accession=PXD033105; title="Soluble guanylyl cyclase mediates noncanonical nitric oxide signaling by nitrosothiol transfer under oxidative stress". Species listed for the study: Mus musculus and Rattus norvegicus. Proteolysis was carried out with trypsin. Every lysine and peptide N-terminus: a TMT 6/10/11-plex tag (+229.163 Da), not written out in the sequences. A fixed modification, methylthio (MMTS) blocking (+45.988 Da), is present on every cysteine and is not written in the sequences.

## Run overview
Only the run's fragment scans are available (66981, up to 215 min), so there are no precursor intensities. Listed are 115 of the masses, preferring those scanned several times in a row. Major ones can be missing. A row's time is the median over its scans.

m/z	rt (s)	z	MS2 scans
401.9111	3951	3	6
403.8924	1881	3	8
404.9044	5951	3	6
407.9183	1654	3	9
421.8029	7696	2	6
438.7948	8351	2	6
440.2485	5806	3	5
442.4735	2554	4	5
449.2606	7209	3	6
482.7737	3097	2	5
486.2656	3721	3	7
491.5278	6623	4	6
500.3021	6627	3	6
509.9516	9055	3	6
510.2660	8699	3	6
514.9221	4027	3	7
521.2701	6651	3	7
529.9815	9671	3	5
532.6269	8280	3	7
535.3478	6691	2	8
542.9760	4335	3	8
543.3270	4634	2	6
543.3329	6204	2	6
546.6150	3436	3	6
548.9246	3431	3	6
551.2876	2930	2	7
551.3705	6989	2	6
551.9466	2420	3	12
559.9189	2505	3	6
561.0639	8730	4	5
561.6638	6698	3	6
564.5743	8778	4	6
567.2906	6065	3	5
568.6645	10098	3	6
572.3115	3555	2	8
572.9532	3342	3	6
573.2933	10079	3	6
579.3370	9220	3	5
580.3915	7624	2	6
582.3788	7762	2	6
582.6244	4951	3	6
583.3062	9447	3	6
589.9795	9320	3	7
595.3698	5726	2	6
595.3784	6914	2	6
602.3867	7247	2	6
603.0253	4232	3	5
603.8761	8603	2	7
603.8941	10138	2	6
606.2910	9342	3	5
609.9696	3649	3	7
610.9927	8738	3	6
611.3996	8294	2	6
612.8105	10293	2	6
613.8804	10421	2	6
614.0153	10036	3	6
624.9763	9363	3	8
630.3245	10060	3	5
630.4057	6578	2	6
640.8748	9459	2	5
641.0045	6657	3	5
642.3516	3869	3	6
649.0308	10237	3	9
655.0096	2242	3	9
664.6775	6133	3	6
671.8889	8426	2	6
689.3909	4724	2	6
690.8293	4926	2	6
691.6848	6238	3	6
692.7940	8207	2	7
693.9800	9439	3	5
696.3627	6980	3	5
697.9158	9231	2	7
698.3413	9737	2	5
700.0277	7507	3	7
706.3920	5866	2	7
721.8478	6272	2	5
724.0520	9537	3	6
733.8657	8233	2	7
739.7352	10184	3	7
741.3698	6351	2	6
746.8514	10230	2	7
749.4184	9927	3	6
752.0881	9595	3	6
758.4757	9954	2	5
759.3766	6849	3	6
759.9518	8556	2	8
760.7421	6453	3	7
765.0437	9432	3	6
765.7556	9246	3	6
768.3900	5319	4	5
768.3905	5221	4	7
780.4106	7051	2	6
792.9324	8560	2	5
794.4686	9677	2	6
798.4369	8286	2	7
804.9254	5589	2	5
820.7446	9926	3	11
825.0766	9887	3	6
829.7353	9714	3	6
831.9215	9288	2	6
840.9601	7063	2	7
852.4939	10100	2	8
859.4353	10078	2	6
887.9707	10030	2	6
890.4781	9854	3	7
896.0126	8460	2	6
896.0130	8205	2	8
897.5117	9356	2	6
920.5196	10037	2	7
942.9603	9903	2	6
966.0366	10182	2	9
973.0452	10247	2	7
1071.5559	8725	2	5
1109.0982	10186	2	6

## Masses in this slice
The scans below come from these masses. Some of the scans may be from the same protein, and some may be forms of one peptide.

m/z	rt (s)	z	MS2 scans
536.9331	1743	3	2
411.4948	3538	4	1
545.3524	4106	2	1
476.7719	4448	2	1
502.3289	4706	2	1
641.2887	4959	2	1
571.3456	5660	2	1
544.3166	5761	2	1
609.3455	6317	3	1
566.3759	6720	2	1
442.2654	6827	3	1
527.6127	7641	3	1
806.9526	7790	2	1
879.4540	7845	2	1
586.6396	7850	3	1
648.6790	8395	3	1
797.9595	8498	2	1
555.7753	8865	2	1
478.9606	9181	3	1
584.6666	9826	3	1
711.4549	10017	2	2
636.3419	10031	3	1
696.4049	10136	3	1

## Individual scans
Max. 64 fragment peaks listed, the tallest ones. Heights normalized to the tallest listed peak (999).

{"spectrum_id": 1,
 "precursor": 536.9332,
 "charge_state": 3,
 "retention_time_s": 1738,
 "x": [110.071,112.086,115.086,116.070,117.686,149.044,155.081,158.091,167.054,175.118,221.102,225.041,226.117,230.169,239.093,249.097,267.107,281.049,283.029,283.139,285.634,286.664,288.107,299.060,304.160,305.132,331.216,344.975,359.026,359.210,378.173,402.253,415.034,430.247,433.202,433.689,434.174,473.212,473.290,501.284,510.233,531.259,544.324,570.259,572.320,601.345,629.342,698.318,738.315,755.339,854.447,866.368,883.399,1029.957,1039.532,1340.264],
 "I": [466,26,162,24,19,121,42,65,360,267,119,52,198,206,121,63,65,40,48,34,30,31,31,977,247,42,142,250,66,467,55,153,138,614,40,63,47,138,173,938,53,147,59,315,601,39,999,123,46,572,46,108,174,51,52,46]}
Peak annotations: 175.12 y1 +R | 304.16 y2 +E | 433.20 y3 +E | 570.26 y4 +H | 285.63 y4 2+ | 698.32 y5 +Q | 755.34 y6 +G | 378.17 y6 2+ | 883.40 y7 +Q | 359.21 b1 +E | 430.25 b2 +A | 501.28 b3 +A | 572.32 b4 +A | 629.34 b5 +G | 854.45 b7 +PQ | 1039.53 b9 +GQ | 158.09 y1-NH3 | 738.32 y6-NH3 | 866.37 y7-NH3 | 433.69 y7-NH3 2+ | 510.23 y9-H2O 2+ | 331.22 a1 | 402.25 a2 | 473.29 a3 | 544.32 a4 | 601.35 a5 | 531.26 p-NH3 3+ | 155.08 int GP | 226.12 int PQ | 249.10 int HE-H2O | 267.11 int HE | 283.14 int GPQ | 110.07 immonium H | 112.09 immonium R-NH3 | 230.17 intact tag
Shortlist:
- EAAAGPQGQHEER (0.99)

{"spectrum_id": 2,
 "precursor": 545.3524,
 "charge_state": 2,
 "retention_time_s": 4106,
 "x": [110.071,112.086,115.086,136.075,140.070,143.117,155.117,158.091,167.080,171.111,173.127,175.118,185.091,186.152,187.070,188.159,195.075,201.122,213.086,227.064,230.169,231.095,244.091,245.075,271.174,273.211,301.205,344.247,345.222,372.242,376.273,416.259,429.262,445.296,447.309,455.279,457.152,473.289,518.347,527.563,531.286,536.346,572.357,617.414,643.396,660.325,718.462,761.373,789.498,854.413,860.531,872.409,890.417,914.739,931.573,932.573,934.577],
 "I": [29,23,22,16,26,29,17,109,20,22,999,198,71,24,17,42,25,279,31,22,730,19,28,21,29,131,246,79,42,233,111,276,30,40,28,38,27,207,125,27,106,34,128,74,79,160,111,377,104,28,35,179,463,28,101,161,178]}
Peak annotations: 376.27 y1 +K | 447.31 y2 +A | 518.35 y3 +A | 617.41 y4 +V | 718.46 y5 +T | 789.50 y6 +A | 301.21 b1 +A | 372.24 b2 +A | 473.29 b3 +T | 572.36 b4 +V | 643.40 b5 +A | 455.28 b3-H2O | 273.21 a1 | 344.25 a2 | 445.30 a3 | 536.35 p-H2O 2+ | 230.17 intact tag
Shortlist:
- AATVAAK (0.99)

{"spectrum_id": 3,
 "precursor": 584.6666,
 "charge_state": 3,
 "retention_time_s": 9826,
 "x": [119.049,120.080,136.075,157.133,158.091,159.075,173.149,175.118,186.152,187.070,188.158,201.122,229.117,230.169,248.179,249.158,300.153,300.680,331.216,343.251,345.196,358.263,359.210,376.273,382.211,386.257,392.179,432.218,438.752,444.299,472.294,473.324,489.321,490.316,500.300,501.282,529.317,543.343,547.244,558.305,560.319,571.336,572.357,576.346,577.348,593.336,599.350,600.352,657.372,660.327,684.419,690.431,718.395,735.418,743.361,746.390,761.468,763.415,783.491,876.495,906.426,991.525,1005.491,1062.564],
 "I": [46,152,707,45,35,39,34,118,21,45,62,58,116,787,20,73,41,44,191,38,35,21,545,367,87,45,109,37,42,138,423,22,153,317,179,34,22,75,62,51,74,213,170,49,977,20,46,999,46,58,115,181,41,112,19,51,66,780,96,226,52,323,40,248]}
Peak annotations: 376.27 y1 +K | 490.32 y2 +N | 577.35 y3 +S | 690.43 y4 +I | 761.47 y5 +A | 438.75 y6 2+ +D | 359.21 b1 +E | 472.29 b2 +L | 600.35 b3 +Q | 763.42 b4 +Y | 876.50 b5 +I | 991.53 b6 +D | 1062.56 b7 +A | 358.26 y1-H2O | 560.32 y3-NH3 | 746.39 b4-NH3 | 331.22 a1 | 444.30 a2 | 572.36 a3 | 735.42 a4 | 159.08 int DA-CO | 187.07 int DA | 201.12 int IS | 229.12 int ID | 300.15 int IDA | 392.18 int YID | 136.08 immonium Y | 230.17 intact tag
Shortlist:
- ELQYIDAISNK (0.99)
Likely interfering peptide: GVNAIVYM[Oxidation]IDAADR [z=3] - 175.12 y1 | 386.26 b2 | 432.22 y4 | 500.30 b3 | 547.24 y5 | 571.34 b4 | 660.33 y6 | 684.42 b5 | 783.49 b6

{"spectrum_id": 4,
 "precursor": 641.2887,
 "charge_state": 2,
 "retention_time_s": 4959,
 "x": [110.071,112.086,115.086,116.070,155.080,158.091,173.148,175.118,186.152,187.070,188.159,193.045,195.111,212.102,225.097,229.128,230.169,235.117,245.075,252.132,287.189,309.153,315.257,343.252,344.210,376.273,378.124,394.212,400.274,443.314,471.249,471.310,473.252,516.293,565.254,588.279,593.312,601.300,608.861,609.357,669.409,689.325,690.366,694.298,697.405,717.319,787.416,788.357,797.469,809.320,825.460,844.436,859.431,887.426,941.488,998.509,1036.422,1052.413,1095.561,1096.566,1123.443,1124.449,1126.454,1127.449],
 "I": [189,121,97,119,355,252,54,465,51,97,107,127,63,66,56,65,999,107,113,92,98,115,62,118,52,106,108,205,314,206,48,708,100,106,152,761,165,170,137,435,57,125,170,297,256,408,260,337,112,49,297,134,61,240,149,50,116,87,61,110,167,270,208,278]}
Peak annotations: 175.12 y1 +R | 565.25 y5 | 694.30 y6 +E | 809.32 y7 +D | 287.19 b1 +G | 344.21 b2 +G | 473.25 b3 +E | 588.28 b4 +D | 717.32 b5 +E | 788.36 b6 +A | 887.43 b7 +V | 1036.42 b8 +C | 158.09 y1-NH3 | 229.13 y2-NH3 | 378.12 y3-NH3 | 689.33 a5 | 859.43 a7 | 112.09 immonium R-NH3 | 230.17 intact tag
Shortlist:
- GGEDEAVCAR (0.99)

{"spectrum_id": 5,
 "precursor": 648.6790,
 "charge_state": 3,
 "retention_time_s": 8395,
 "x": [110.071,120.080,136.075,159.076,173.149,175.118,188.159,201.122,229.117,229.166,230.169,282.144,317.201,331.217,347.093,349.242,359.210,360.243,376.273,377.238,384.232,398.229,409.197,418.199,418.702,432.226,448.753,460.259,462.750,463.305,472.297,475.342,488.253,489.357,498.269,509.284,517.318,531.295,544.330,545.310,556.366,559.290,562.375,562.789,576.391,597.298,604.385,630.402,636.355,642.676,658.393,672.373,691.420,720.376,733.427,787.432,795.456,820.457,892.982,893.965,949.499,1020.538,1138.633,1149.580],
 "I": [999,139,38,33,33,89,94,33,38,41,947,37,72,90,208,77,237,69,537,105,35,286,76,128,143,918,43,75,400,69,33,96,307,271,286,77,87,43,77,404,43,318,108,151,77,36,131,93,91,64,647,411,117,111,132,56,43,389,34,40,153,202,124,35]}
Peak annotations: 376.27 y1 +K | 489.36 y2 +L | 604.39 y3 +D | 733.43 y4 +E | 820.46 y5 +S | 949.50 y6 +E | 1020.54 y7 +A | 1149.58 y8 +E | 317.20 b1 +S | 432.23 b2 +D | 545.31 b3 +I | 658.39 b4 +L | 795.46 b5 +H | 398.23 b5 2+ | 462.75 b6 2+ +E | 498.27 b7 2+ +A | 562.79 b8 2+ +E | 597.30 b9-H2O 2+ | 517.32 a3 | 630.40 a4 | 642.68 p-H2O 3+ | 201.12 int DI-CO | 229.12 int DI | 110.07 immonium H | 230.17 intact tag
Shortlist:
- SDILHEAESEDLK (0.99)

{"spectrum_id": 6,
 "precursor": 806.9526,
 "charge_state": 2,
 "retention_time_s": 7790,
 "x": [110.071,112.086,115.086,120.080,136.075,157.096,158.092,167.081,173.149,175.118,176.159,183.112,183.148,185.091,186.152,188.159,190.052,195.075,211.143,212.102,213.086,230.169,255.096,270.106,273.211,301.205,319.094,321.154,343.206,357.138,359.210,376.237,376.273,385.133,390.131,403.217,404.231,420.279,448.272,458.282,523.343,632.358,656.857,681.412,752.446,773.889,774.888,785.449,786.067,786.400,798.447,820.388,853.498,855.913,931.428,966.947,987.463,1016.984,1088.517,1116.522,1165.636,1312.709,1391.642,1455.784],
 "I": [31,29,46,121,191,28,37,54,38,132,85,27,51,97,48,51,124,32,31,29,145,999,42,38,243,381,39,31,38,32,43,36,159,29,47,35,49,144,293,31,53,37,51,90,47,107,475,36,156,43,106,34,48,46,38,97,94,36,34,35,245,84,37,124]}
Peak annotations: 376.27 y1 +K | 523.34 y2 +F | 681.41 y4 +GT | 752.45 y5 +A | 853.50 y6 +T | 1165.64 y9 +PSQ | 1312.71 y10 +F | 656.86 y10 2+ | 301.21 b1 +A | 448.27 b2 +F | 632.36 b4 +PS | 273.21 a1 | 420.28 a2 | 798.45 p-NH3 2+ | 120.08 immonium F | 230.17 intact tag
Shortlist:
- AFPSQTAGTFK (0.99)

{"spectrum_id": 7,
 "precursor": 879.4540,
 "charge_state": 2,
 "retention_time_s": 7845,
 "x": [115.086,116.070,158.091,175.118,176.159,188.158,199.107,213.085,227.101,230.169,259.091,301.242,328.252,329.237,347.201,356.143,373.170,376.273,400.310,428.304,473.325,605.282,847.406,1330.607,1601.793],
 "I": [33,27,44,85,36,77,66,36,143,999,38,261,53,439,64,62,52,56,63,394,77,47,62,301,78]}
Peak annotations: 175.12 y1 +R | 347.20 y3 +AT | 605.28 y5 +EE | 847.41 y7 +LE | 1330.61 y11 | 329.24 b1 +V | 428.30 b2 +V | 158.09 y1-NH3 | 301.24 a1 | 400.31 a2 | 199.11 int PE-CO | 227.10 int PE | 259.09 int EE | 356.14 int PEE | 230.17 intact tag
Shortlist:
- VVPEEQLEEEATR (0.99)

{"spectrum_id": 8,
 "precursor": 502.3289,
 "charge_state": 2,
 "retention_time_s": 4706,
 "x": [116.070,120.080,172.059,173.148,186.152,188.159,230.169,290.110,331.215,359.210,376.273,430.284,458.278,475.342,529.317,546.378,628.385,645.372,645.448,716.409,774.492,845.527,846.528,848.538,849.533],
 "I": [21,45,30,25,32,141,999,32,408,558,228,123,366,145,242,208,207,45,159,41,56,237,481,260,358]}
Peak annotations: none made
Shortlist: unidentified

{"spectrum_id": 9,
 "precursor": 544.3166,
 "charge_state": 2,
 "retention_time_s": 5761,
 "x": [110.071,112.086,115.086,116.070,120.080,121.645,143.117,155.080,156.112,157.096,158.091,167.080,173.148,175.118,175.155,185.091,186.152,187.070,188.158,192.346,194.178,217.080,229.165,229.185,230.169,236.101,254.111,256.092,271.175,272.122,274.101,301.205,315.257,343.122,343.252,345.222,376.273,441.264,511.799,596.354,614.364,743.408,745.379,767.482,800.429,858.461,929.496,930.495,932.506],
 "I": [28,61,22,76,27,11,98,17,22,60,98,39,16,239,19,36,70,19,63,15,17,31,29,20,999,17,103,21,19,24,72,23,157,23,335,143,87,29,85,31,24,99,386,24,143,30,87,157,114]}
Peak annotations: 175.12 y1 +R | 345.22 y3 +GL | 745.38 y7 | 343.25 b1 +L | 614.36 b4 +PSS | 743.41 b5 +E | 800.43 b6 +G | 158.09 y1-NH3 | 271.18 y2-NH3 | 596.35 b4-H2O | 315.26 a1 | 254.11 int PSS-H2O | 256.09 int SEG-H2O | 272.12 int PSS | 274.10 int SEG | 112.09 immonium R-NH3 | 230.17 intact tag
Shortlist:
- LPSSEGLR (0.95)

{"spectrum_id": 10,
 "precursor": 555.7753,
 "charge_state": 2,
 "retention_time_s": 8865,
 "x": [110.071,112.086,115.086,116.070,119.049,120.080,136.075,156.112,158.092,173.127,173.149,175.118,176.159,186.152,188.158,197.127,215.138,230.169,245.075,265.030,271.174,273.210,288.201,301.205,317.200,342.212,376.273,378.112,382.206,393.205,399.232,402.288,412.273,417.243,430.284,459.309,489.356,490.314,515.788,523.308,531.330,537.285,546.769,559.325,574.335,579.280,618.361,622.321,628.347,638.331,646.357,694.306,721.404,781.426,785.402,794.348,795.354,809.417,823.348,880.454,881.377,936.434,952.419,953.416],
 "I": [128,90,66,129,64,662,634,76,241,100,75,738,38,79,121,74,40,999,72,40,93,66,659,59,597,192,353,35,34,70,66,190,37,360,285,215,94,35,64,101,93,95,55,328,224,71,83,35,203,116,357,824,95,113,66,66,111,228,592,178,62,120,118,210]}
Peak annotations: 175.12 y1 +R | 288.20 y2 +L | 417.24 y3 +E | 794.35 y6 +LCD | 317.20 b1 +S | 430.28 b2 +L | 579.28 b3 +C | 694.31 b4 +D | 823.35 b5 +E | 936.43 b6 +L | 158.09 y1-NH3 | 271.17 y2-NH3 | 399.23 y3-H2O | 412.27 b2-H2O | 402.29 a2 | 795.35 a5 | 546.77 p-H2O 2+ | 378.11 int LCD | 112.09 immonium R-NH3 | 230.17 intact tag
Shortlist:
- SLCDELR (0.99)

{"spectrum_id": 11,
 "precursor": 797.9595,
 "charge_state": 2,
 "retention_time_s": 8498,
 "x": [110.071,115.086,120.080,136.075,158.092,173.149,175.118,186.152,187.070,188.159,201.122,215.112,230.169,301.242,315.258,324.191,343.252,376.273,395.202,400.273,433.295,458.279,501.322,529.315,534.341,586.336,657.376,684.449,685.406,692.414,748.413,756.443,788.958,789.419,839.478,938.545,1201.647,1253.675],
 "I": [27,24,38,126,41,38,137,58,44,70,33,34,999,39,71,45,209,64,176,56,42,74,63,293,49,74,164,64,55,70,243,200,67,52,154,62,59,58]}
Peak annotations: 376.27 y1 +K | 433.30 y2 +G | 534.34 y3 +T | 692.41 y5 +GT | 839.48 y6 +F | 938.55 y7 +V | 343.25 b1 +L | 400.27 b2 +G | 529.32 b3 +E | 657.38 b4 +Q | 756.44 b5 +V | 315.26 a1 | 501.32 a3 | 788.96 p-H2O 2+ | 120.08 immonium F | 230.17 intact tag
Shortlist:
- LGEQVFGTTGK (0.99)

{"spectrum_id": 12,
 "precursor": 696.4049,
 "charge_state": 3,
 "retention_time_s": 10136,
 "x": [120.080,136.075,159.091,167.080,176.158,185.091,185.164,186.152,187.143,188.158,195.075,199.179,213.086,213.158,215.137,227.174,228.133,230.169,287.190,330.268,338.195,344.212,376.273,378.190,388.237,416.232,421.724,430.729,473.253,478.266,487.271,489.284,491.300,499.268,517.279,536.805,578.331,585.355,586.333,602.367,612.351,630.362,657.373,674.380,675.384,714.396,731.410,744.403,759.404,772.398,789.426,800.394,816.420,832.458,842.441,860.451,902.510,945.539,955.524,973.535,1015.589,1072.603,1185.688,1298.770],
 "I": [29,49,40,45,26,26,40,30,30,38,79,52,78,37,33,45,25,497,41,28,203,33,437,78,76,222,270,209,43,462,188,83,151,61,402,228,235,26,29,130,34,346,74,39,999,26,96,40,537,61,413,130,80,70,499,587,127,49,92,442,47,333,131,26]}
Peak annotations: 376.27 y1 +K | 491.30 y2 +D | 578.33 y3 +S | 675.38 y4 +P | 338.20 y4 2+ | 789.43 y5 +N | 902.51 y6 +L | 1015.59 y7 +L | 287.19 b1 +G | 416.23 b2 +E | 517.28 b3 +T | 630.36 b4 +L | 759.40 b5 +E | 860.45 b6 +T | 973.54 b7 +L | 1072.60 b8 +V | 1185.69 b9 +L | 1298.77 b10 +L | 657.37 y4-H2O | 772.40 y5-NH3 | 499.27 b3-H2O | 612.35 b4-H2O | 842.44 b6-H2O | 955.52 b7-H2O | 388.24 a2 | 489.28 a3 | 602.37 a4 | 731.41 a5 | 832.46 a6 | 945.54 a7 | 167.08 int PS-H2O | 185.09 int PS | 185.16 int LV-CO | 187.14 int TL-CO | 199.18 int LL-CO | 213.16 int LV | 215.14 int TL | 227.17 int LL | 228.13 int LN | 230.17 intact tag
Shortlist:
- GETLETLVLLNPSDK (0.99)

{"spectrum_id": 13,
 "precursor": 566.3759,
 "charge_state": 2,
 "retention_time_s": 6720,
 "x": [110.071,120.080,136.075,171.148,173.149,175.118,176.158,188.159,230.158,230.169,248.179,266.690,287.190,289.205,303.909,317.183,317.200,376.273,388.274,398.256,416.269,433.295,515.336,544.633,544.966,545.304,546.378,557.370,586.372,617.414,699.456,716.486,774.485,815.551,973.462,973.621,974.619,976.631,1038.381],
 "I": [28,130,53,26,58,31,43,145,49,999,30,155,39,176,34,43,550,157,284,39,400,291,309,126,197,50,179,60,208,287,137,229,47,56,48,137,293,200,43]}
Peak annotations: 376.27 y1 +K | 433.30 y2 +G | 546.38 y3 +L | 617.41 y4 +A | 716.49 y5 +V | 815.55 y6 +V | 317.20 b1 +S | 416.27 b2 +V | 515.34 b3 +V | 586.37 b4 +A | 699.46 b5 +L | 398.26 b2-H2O | 289.21 a1 | 388.27 a2 | 557.37 p-H2O 2+ | 230.17 intact tag
Shortlist:
- SVVALGK (0.99)

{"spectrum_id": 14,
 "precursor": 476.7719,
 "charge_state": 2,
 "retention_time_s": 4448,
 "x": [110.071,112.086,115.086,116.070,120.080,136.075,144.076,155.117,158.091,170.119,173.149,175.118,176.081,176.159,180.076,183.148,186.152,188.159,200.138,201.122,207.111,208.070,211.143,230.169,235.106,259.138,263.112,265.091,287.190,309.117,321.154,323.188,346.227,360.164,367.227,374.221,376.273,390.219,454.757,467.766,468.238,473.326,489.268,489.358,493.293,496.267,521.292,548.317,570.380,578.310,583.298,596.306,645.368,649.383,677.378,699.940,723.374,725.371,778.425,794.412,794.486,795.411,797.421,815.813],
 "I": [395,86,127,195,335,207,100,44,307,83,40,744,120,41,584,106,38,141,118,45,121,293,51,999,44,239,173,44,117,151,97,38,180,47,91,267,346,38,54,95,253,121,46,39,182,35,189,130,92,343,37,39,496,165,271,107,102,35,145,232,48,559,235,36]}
Peak annotations: 175.12 y1 +R | 287.19 b1 +G | 374.22 b2 +S | 521.29 b3 +F | 578.31 b4 +G | 677.38 b5 +V | 778.43 b6 +T | 158.09 y1-NH3 | 259.14 y2-NH3 | 346.23 a2 | 493.29 a3 | 649.38 a5 | 467.77 p-H2O 2+ | 112.09 immonium R-NH3 | 120.08 immonium F | 230.17 intact tag
Shortlist:
- GSFGVTR (0.95)

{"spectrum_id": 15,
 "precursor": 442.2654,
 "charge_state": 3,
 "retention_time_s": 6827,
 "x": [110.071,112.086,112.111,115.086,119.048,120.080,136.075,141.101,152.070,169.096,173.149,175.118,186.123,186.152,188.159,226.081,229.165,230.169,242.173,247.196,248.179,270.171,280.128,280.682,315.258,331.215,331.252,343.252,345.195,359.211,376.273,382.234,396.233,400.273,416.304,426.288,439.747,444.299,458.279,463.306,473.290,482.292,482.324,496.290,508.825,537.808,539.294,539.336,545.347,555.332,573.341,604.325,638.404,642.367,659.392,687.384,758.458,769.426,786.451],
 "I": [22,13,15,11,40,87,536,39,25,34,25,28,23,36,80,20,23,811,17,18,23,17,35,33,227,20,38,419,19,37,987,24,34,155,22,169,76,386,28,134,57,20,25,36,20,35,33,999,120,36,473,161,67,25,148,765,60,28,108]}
Peak annotations: 376.27 y1 +K | 539.34 y2 +Y | 270.17 y2 2+ | 638.40 y3 +V | 343.25 b1 +L | 444.30 b2 +T | 573.34 b3 +E | 687.38 b4 +N | 786.45 b5 +V | 426.29 b2-H2O | 555.33 b3-H2O | 769.43 b5-NH3 | 315.26 a1 | 416.30 a2 | 545.35 a3 | 659.39 a4 | 758.46 a5 | 136.08 immonium Y | 230.17 intact tag
Shortlist:
- LTENVYK (0.99)

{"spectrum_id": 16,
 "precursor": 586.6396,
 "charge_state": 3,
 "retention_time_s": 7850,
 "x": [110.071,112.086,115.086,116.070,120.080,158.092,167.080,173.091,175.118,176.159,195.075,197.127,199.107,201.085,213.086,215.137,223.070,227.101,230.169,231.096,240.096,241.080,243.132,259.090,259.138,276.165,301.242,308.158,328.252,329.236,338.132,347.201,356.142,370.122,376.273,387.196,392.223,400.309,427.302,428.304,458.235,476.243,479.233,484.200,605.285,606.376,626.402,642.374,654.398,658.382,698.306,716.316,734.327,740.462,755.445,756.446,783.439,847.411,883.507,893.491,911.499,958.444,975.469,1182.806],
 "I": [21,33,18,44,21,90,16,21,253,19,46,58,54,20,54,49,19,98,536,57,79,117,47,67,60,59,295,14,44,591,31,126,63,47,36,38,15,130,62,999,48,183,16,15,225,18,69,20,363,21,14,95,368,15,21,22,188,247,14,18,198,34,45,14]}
Same neutral mass as scan 7, in a different charge state and at about the same time. Shared peaks include scan 7's b1, b2, y1, y3, y5 and y7.
Peak annotations: 175.12 y1 +R | 276.17 y2 +T | 347.20 y3 +A | 476.24 y4 +E | 605.29 y5 +E | 734.33 y6 +E | 847.41 y7 +L | 975.47 y8 +Q | 329.24 b1 +V | 428.30 b2 +V | 654.40 b4 +PE | 783.44 b5 +E | 911.50 b6 +Q | 158.09 y1-NH3 | 259.14 y2-NH3 | 458.24 y4-H2O | 716.32 y6-H2O | 958.44 y8-NH3 | 479.23 y8-H2O 2+ | 893.49 b6-H2O | 301.24 a1 | 400.31 a2 | 626.40 a4 | 755.45 a5 | 883.51 a6 | 173.09 int AT | 197.13 int VP | 199.11 int PE-CO | 201.09 int EA | 215.14 int LE-CO | 227.10 int PE | 231.10 int EE-CO | 241.08 int EE-H2O | 243.13 int LE | 259.09 int EE | 338.13 int PEE-H2O | 356.14 int PEE | 484.20 int PEEQ | 112.09 immonium R-NH3 | 230.17 intact tag
Shortlist:
- VVPEEQLEEEATR (0.99)

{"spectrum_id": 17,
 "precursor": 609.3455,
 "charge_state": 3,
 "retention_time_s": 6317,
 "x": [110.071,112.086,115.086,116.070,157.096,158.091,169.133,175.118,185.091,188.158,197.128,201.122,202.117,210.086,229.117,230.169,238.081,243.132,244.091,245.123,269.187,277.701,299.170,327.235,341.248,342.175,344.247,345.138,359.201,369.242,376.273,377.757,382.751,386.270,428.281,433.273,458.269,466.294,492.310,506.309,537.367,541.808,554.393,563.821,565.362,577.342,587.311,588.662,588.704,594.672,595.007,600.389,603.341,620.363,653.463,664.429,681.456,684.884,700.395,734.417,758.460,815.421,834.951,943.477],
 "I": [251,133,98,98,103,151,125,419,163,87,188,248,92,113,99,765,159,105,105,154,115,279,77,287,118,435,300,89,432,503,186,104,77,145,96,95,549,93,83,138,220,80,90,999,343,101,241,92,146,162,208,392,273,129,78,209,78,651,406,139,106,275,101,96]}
Peak annotations: 175.12 y1 +R | 359.20 y3 +PS | 458.27 y4 +V | 587.31 y5 +E | 700.40 y6 +L | 815.42 y7 +D | 943.48 y8 +Q | 386.27 b1 +R | 681.46 b4 +PVV | 506.31 b7 2+ +TTQ | 563.82 b8 2+ +D | 620.36 b9 2+ +L | 684.88 b10 2+ +E | 734.42 b11 2+ +V | 158.09 y1-NH3 | 245.12 y2-NH3 | 342.18 y3-NH3 | 466.29 b2-NH3 | 565.36 b3-NH3 | 664.43 b4-NH3 | 382.75 b5-H2O 2+ | 433.27 b6-H2O 2+ | 554.39 a3 | 653.46 a4 | 603.34 p-H2O 3+ | 157.10 int PS-CO | 169.13 int PV-CO | 185.09 int PS | 197.13 int PV | 201.12 int VT | 229.12 int DL | 243.13 int LE | 244.09 int QD | 345.14 int TQD | 112.09 immonium R-NH3 | 230.17 intact tag
Shortlist:
- RPVVTTQDLEVPSR (0.99)

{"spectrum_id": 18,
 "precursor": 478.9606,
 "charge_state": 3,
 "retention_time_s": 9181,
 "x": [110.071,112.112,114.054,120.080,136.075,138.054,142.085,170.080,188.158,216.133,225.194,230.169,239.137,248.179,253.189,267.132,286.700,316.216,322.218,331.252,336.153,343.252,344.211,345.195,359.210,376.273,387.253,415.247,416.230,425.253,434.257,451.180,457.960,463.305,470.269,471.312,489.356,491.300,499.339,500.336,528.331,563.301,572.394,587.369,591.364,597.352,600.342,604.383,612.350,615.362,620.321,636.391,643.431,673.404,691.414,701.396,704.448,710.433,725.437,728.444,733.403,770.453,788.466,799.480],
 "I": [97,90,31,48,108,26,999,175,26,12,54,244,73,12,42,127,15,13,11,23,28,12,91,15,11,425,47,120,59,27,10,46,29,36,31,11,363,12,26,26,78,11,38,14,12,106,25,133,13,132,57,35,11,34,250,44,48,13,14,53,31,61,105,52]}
Peak annotations: 376.27 y1 +K | 489.36 y2 +L | 636.39 y3 +M[Oxidation] | 344.21 b1 +N | 415.25 b2 +A | 528.33 b3 +L | 615.36 b4 +S | 728.44 b5 +L | 799.48 b6 +A | 572.39 y3-CH4SO | 643.43 y4-CH4SO | 597.35 b4-H2O | 710.43 b5-H2O | 316.22 a1 | 387.25 a2 | 500.34 a3 | 587.37 a4 | 230.17 intact tag
Shortlist:
- NALSLAM[Oxidation]LK (0.99)

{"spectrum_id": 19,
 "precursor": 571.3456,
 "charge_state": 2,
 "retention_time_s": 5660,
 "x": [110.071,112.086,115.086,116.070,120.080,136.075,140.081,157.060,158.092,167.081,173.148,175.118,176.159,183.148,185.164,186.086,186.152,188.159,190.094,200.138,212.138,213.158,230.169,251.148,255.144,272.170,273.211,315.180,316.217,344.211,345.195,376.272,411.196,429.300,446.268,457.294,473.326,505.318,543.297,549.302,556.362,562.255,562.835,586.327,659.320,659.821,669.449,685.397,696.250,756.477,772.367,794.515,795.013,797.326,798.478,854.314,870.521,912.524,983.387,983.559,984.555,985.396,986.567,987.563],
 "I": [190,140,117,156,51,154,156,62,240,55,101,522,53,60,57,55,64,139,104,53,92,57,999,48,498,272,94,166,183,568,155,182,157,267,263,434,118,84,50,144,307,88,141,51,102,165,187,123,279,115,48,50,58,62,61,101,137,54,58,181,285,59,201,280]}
Peak annotations: 175.12 y1 +R | 272.17 y2 +P | 586.33 y5 +LSN | 685.40 y6 +V | 798.48 y7 +I | 344.21 b1 +N | 457.29 b2 +I | 556.36 b3 +V | 669.45 b4 +L | 756.48 b5 +S | 870.52 b6 +N | 158.09 y1-NH3 | 255.14 y2-NH3 | 316.22 a1 | 429.30 a2 | 562.84 p-NH3 2+ | 112.09 immonium R-NH3 | 230.17 intact tag
Shortlist:
- NIVLSNPR (0.99)

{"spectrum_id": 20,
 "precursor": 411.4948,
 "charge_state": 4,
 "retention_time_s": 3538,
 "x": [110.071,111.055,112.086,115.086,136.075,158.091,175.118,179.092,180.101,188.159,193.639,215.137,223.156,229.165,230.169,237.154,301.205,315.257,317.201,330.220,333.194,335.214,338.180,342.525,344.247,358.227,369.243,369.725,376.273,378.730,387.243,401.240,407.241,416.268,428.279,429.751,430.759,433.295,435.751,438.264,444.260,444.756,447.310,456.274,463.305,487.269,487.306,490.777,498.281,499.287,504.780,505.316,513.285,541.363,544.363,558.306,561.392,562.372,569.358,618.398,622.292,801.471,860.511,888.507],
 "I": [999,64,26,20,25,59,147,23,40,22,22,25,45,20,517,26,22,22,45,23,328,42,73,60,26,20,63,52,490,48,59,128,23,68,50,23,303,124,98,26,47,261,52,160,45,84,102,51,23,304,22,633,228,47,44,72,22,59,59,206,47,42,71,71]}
Peak annotations: 376.27 y1 +K | 505.32 y2 +E | 618.40 y3 +L | 193.64 b1 2+ +R | 237.15 b2 2+ +S | 801.47 b5 +LTN | 401.24 b5 2+ | 888.51 b6 +S | 444.76 b6 2+ | 513.29 b7 2+ +H | 342.53 b7 3+ | 487.31 y2-H2O | 456.27 b2-NH3 | 569.36 b3-NH3 | 335.21 b4-H2O 2+ | 435.75 b6-H2O 2+ | 860.51 a6 | 407.24 p-NH3 4+ | 215.14 int LT | 338.18 int SHL | 110.07 immonium H | 112.09 immonium R-NH3 | 230.17 intact tag
Shortlist:
- RSLTNSHLEK (0.99)

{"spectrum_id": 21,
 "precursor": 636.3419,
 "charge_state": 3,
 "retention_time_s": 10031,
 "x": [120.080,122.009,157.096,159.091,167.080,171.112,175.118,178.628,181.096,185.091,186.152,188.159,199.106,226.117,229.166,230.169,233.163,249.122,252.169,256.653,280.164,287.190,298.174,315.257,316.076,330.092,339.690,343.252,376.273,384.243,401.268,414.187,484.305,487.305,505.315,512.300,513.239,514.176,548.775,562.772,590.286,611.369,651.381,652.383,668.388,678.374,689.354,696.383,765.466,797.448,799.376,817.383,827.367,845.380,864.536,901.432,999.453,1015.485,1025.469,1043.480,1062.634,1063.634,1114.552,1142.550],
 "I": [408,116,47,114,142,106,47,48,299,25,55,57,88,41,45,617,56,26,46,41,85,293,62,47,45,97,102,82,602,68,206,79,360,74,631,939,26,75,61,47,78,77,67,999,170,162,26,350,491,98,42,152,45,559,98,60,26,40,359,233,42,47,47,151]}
Peak annotations: 376.27 y1 +K | 505.32 y2 +E | 652.38 y3 +F | 765.47 y4 +L | 864.54 y5 +V | 1062.63 y7 +PT | 287.19 b1 +G | 384.24 b2 +P | 512.30 b3 +Q | 696.38 b5 +PS | 845.38 b6 +C | 1043.48 b8 +PT | 1142.55 b9 +V | 487.31 y2-H2O | 689.35 y10-H2O 2+ | 678.37 b5-H2O | 827.37 b6-H2O | 1025.47 b8-H2O | 484.31 a3 | 668.39 a5 | 817.38 a6 | 1015.49 a8 | 1114.55 a9 | 157.10 int PS-CO | 167.08 int PS-H2O | 171.11 int PT-CO | 181.10 int PT-H2O | 185.09 int PS | 199.11 int PT | 226.12 int PQ | 280.16 int PTV-H2O | 298.17 int PTV | 120.08 immonium F | 230.17 intact tag | 1063.63 y7 M+1
Shortlist:
- GPQPSCPTVLFEK (0.99)

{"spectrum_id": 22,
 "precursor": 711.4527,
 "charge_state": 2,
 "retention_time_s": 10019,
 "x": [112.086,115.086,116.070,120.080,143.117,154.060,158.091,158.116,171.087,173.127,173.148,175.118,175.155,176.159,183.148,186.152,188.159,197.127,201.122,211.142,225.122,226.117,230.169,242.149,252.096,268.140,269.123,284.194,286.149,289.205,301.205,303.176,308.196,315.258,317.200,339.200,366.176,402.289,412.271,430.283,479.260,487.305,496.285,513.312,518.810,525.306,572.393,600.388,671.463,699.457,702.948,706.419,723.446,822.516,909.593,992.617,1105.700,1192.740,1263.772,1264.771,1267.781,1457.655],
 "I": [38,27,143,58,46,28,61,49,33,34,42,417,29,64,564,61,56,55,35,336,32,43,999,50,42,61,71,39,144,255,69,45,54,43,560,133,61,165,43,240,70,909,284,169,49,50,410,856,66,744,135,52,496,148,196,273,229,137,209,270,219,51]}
Peak annotations: 175.12 y1 +R | 303.18 y2 +Q | 513.31 y4 +PL | 723.45 y6 +PL | 822.52 y7 +V | 992.62 y9 +GI | 1105.70 y10 +L | 317.20 b1 +S | 430.28 b2 +L | 487.31 b3 +G | 600.39 b4 +I | 699.46 b5 +V | 909.59 b7 +PL | 158.09 y1-NH3 | 286.15 y2-NH3 | 496.29 y4-NH3 | 706.42 y6-NH3 | 412.27 b2-H2O | 289.21 a1 | 402.29 a2 | 572.39 a4 | 671.46 a5 | 183.15 int PL-CO | 197.13 int VP | 211.14 int PL | 242.15 int LQ | 284.19 int LGI | 308.20 int PLP | 339.20 int PLQ | 112.09 immonium R-NH3 | 230.17 intact tag
Shortlist:
- SLGIVPLPLQR (0.99)

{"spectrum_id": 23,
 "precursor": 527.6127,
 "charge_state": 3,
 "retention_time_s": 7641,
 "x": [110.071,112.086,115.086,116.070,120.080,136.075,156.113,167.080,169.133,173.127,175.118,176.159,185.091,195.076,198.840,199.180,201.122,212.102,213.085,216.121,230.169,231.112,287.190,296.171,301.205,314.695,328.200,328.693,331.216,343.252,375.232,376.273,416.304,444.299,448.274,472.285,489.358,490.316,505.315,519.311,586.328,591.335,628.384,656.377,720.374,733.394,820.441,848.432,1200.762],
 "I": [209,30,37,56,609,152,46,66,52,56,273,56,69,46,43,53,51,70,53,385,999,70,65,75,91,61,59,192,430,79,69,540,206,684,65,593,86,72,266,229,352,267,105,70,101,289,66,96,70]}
Peak annotations: 175.12 y1 +R | 375.23 y3 +SL | 472.29 y4 +P | 586.33 y5 +N | 733.39 y6 +F | 331.22 b1 +T | 444.30 b2 +I | 591.34 b3 +M[Oxidation] | 720.37 b4 +E | 848.43 b5 +Q | 656.38 b4-CH4SO | 416.30 a2 | 820.44 a5 | 167.08 int PS-H2O | 173.13 int SL-CO | 185.09 int PS | 201.12 int SL | 212.10 int NP | 112.09 immonium R-NH3 | 120.08 immonium F | 230.17 intact tag
Shortlist:
- TIM[Oxidation]EQFNPSLR (0.99)

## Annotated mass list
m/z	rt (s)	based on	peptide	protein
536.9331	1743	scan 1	EAAAGPQGQHEER	Map1s
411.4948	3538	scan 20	RSLTNSHLEK	Slc38a1
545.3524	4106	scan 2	AATVAAK	Map1s
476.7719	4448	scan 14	GSFGVTR	Htt
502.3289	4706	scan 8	no label	-
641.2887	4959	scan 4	GGEDEAVCAR	Map1s
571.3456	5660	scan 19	NIVLSNPR	Echdc3
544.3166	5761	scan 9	LPSSEGLR	Map1s
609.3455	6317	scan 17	RPVVTTQDLEVPSR	Map1s
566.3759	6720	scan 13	SVVALGK	Echdc3
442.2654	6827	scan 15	LTENVYK	Baiap2
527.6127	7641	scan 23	TIM[Oxidation]EQFNPSLR	Baiap2
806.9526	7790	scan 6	AFPSQTAGTFK	Baiap2
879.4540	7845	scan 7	VVPEEQLEEEATR	Echdc3
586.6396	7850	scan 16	VVPEEQLEEEATR	Echdc3
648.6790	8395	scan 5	SDILHEAESEDLK	Echdc3
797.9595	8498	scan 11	LGEQVFGTTGK	Slc38a1
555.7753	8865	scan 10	SLCDELR	Map1s
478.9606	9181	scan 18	NALSLAM[Oxidation]LK	Echdc3
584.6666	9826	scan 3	ELQYIDAISNK	Baiap2
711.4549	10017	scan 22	SLGIVPLPLQR	Map1s
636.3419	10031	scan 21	GPQPSCPTVLFEK	Map1s
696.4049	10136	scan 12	GETLETLVLLNPSDK	Map1s

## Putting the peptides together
- Scans 1, 2, 4, 9, 10, 12, 17, 21 and 22: 9 peptides of Microtubule-associated protein 1S (Map1s, P0C5W1, Rattus norvegicus). These scans cover residues 85-106, 194-201, 306-318, 343-352, 357-380, 446-459 and 792-798 of its 972 residues.
- Scans 3, 6, 15 and 23: 4 peptides of BAR/IMD domain-containing adapter protein 2 (Baiap2, Q6GMN2, Rattus norvegicus). These scans cover residues 12-29, 161-171 and 478-488 of its 535 residues.
- Scans 5, 7, 13, 16, 18 and 19: 5 peptides of Enoyl-CoA hydratase domain-containing protein 3, mitochondrial (Echdc3, Q3MIE0, Rattus norvegicus). These scans cover residues 58-65, 68-76, 80-92, 223-235 and 246-252 of its 300 residues.
- Scans 11 and 20: 2 peptides of Sodium-coupled neutral amino acid symporter 1 (Slc38a1, Q9JM15, Rattus norvegicus). These scans cover residues 51-60 and 137-147 of its 485 residues.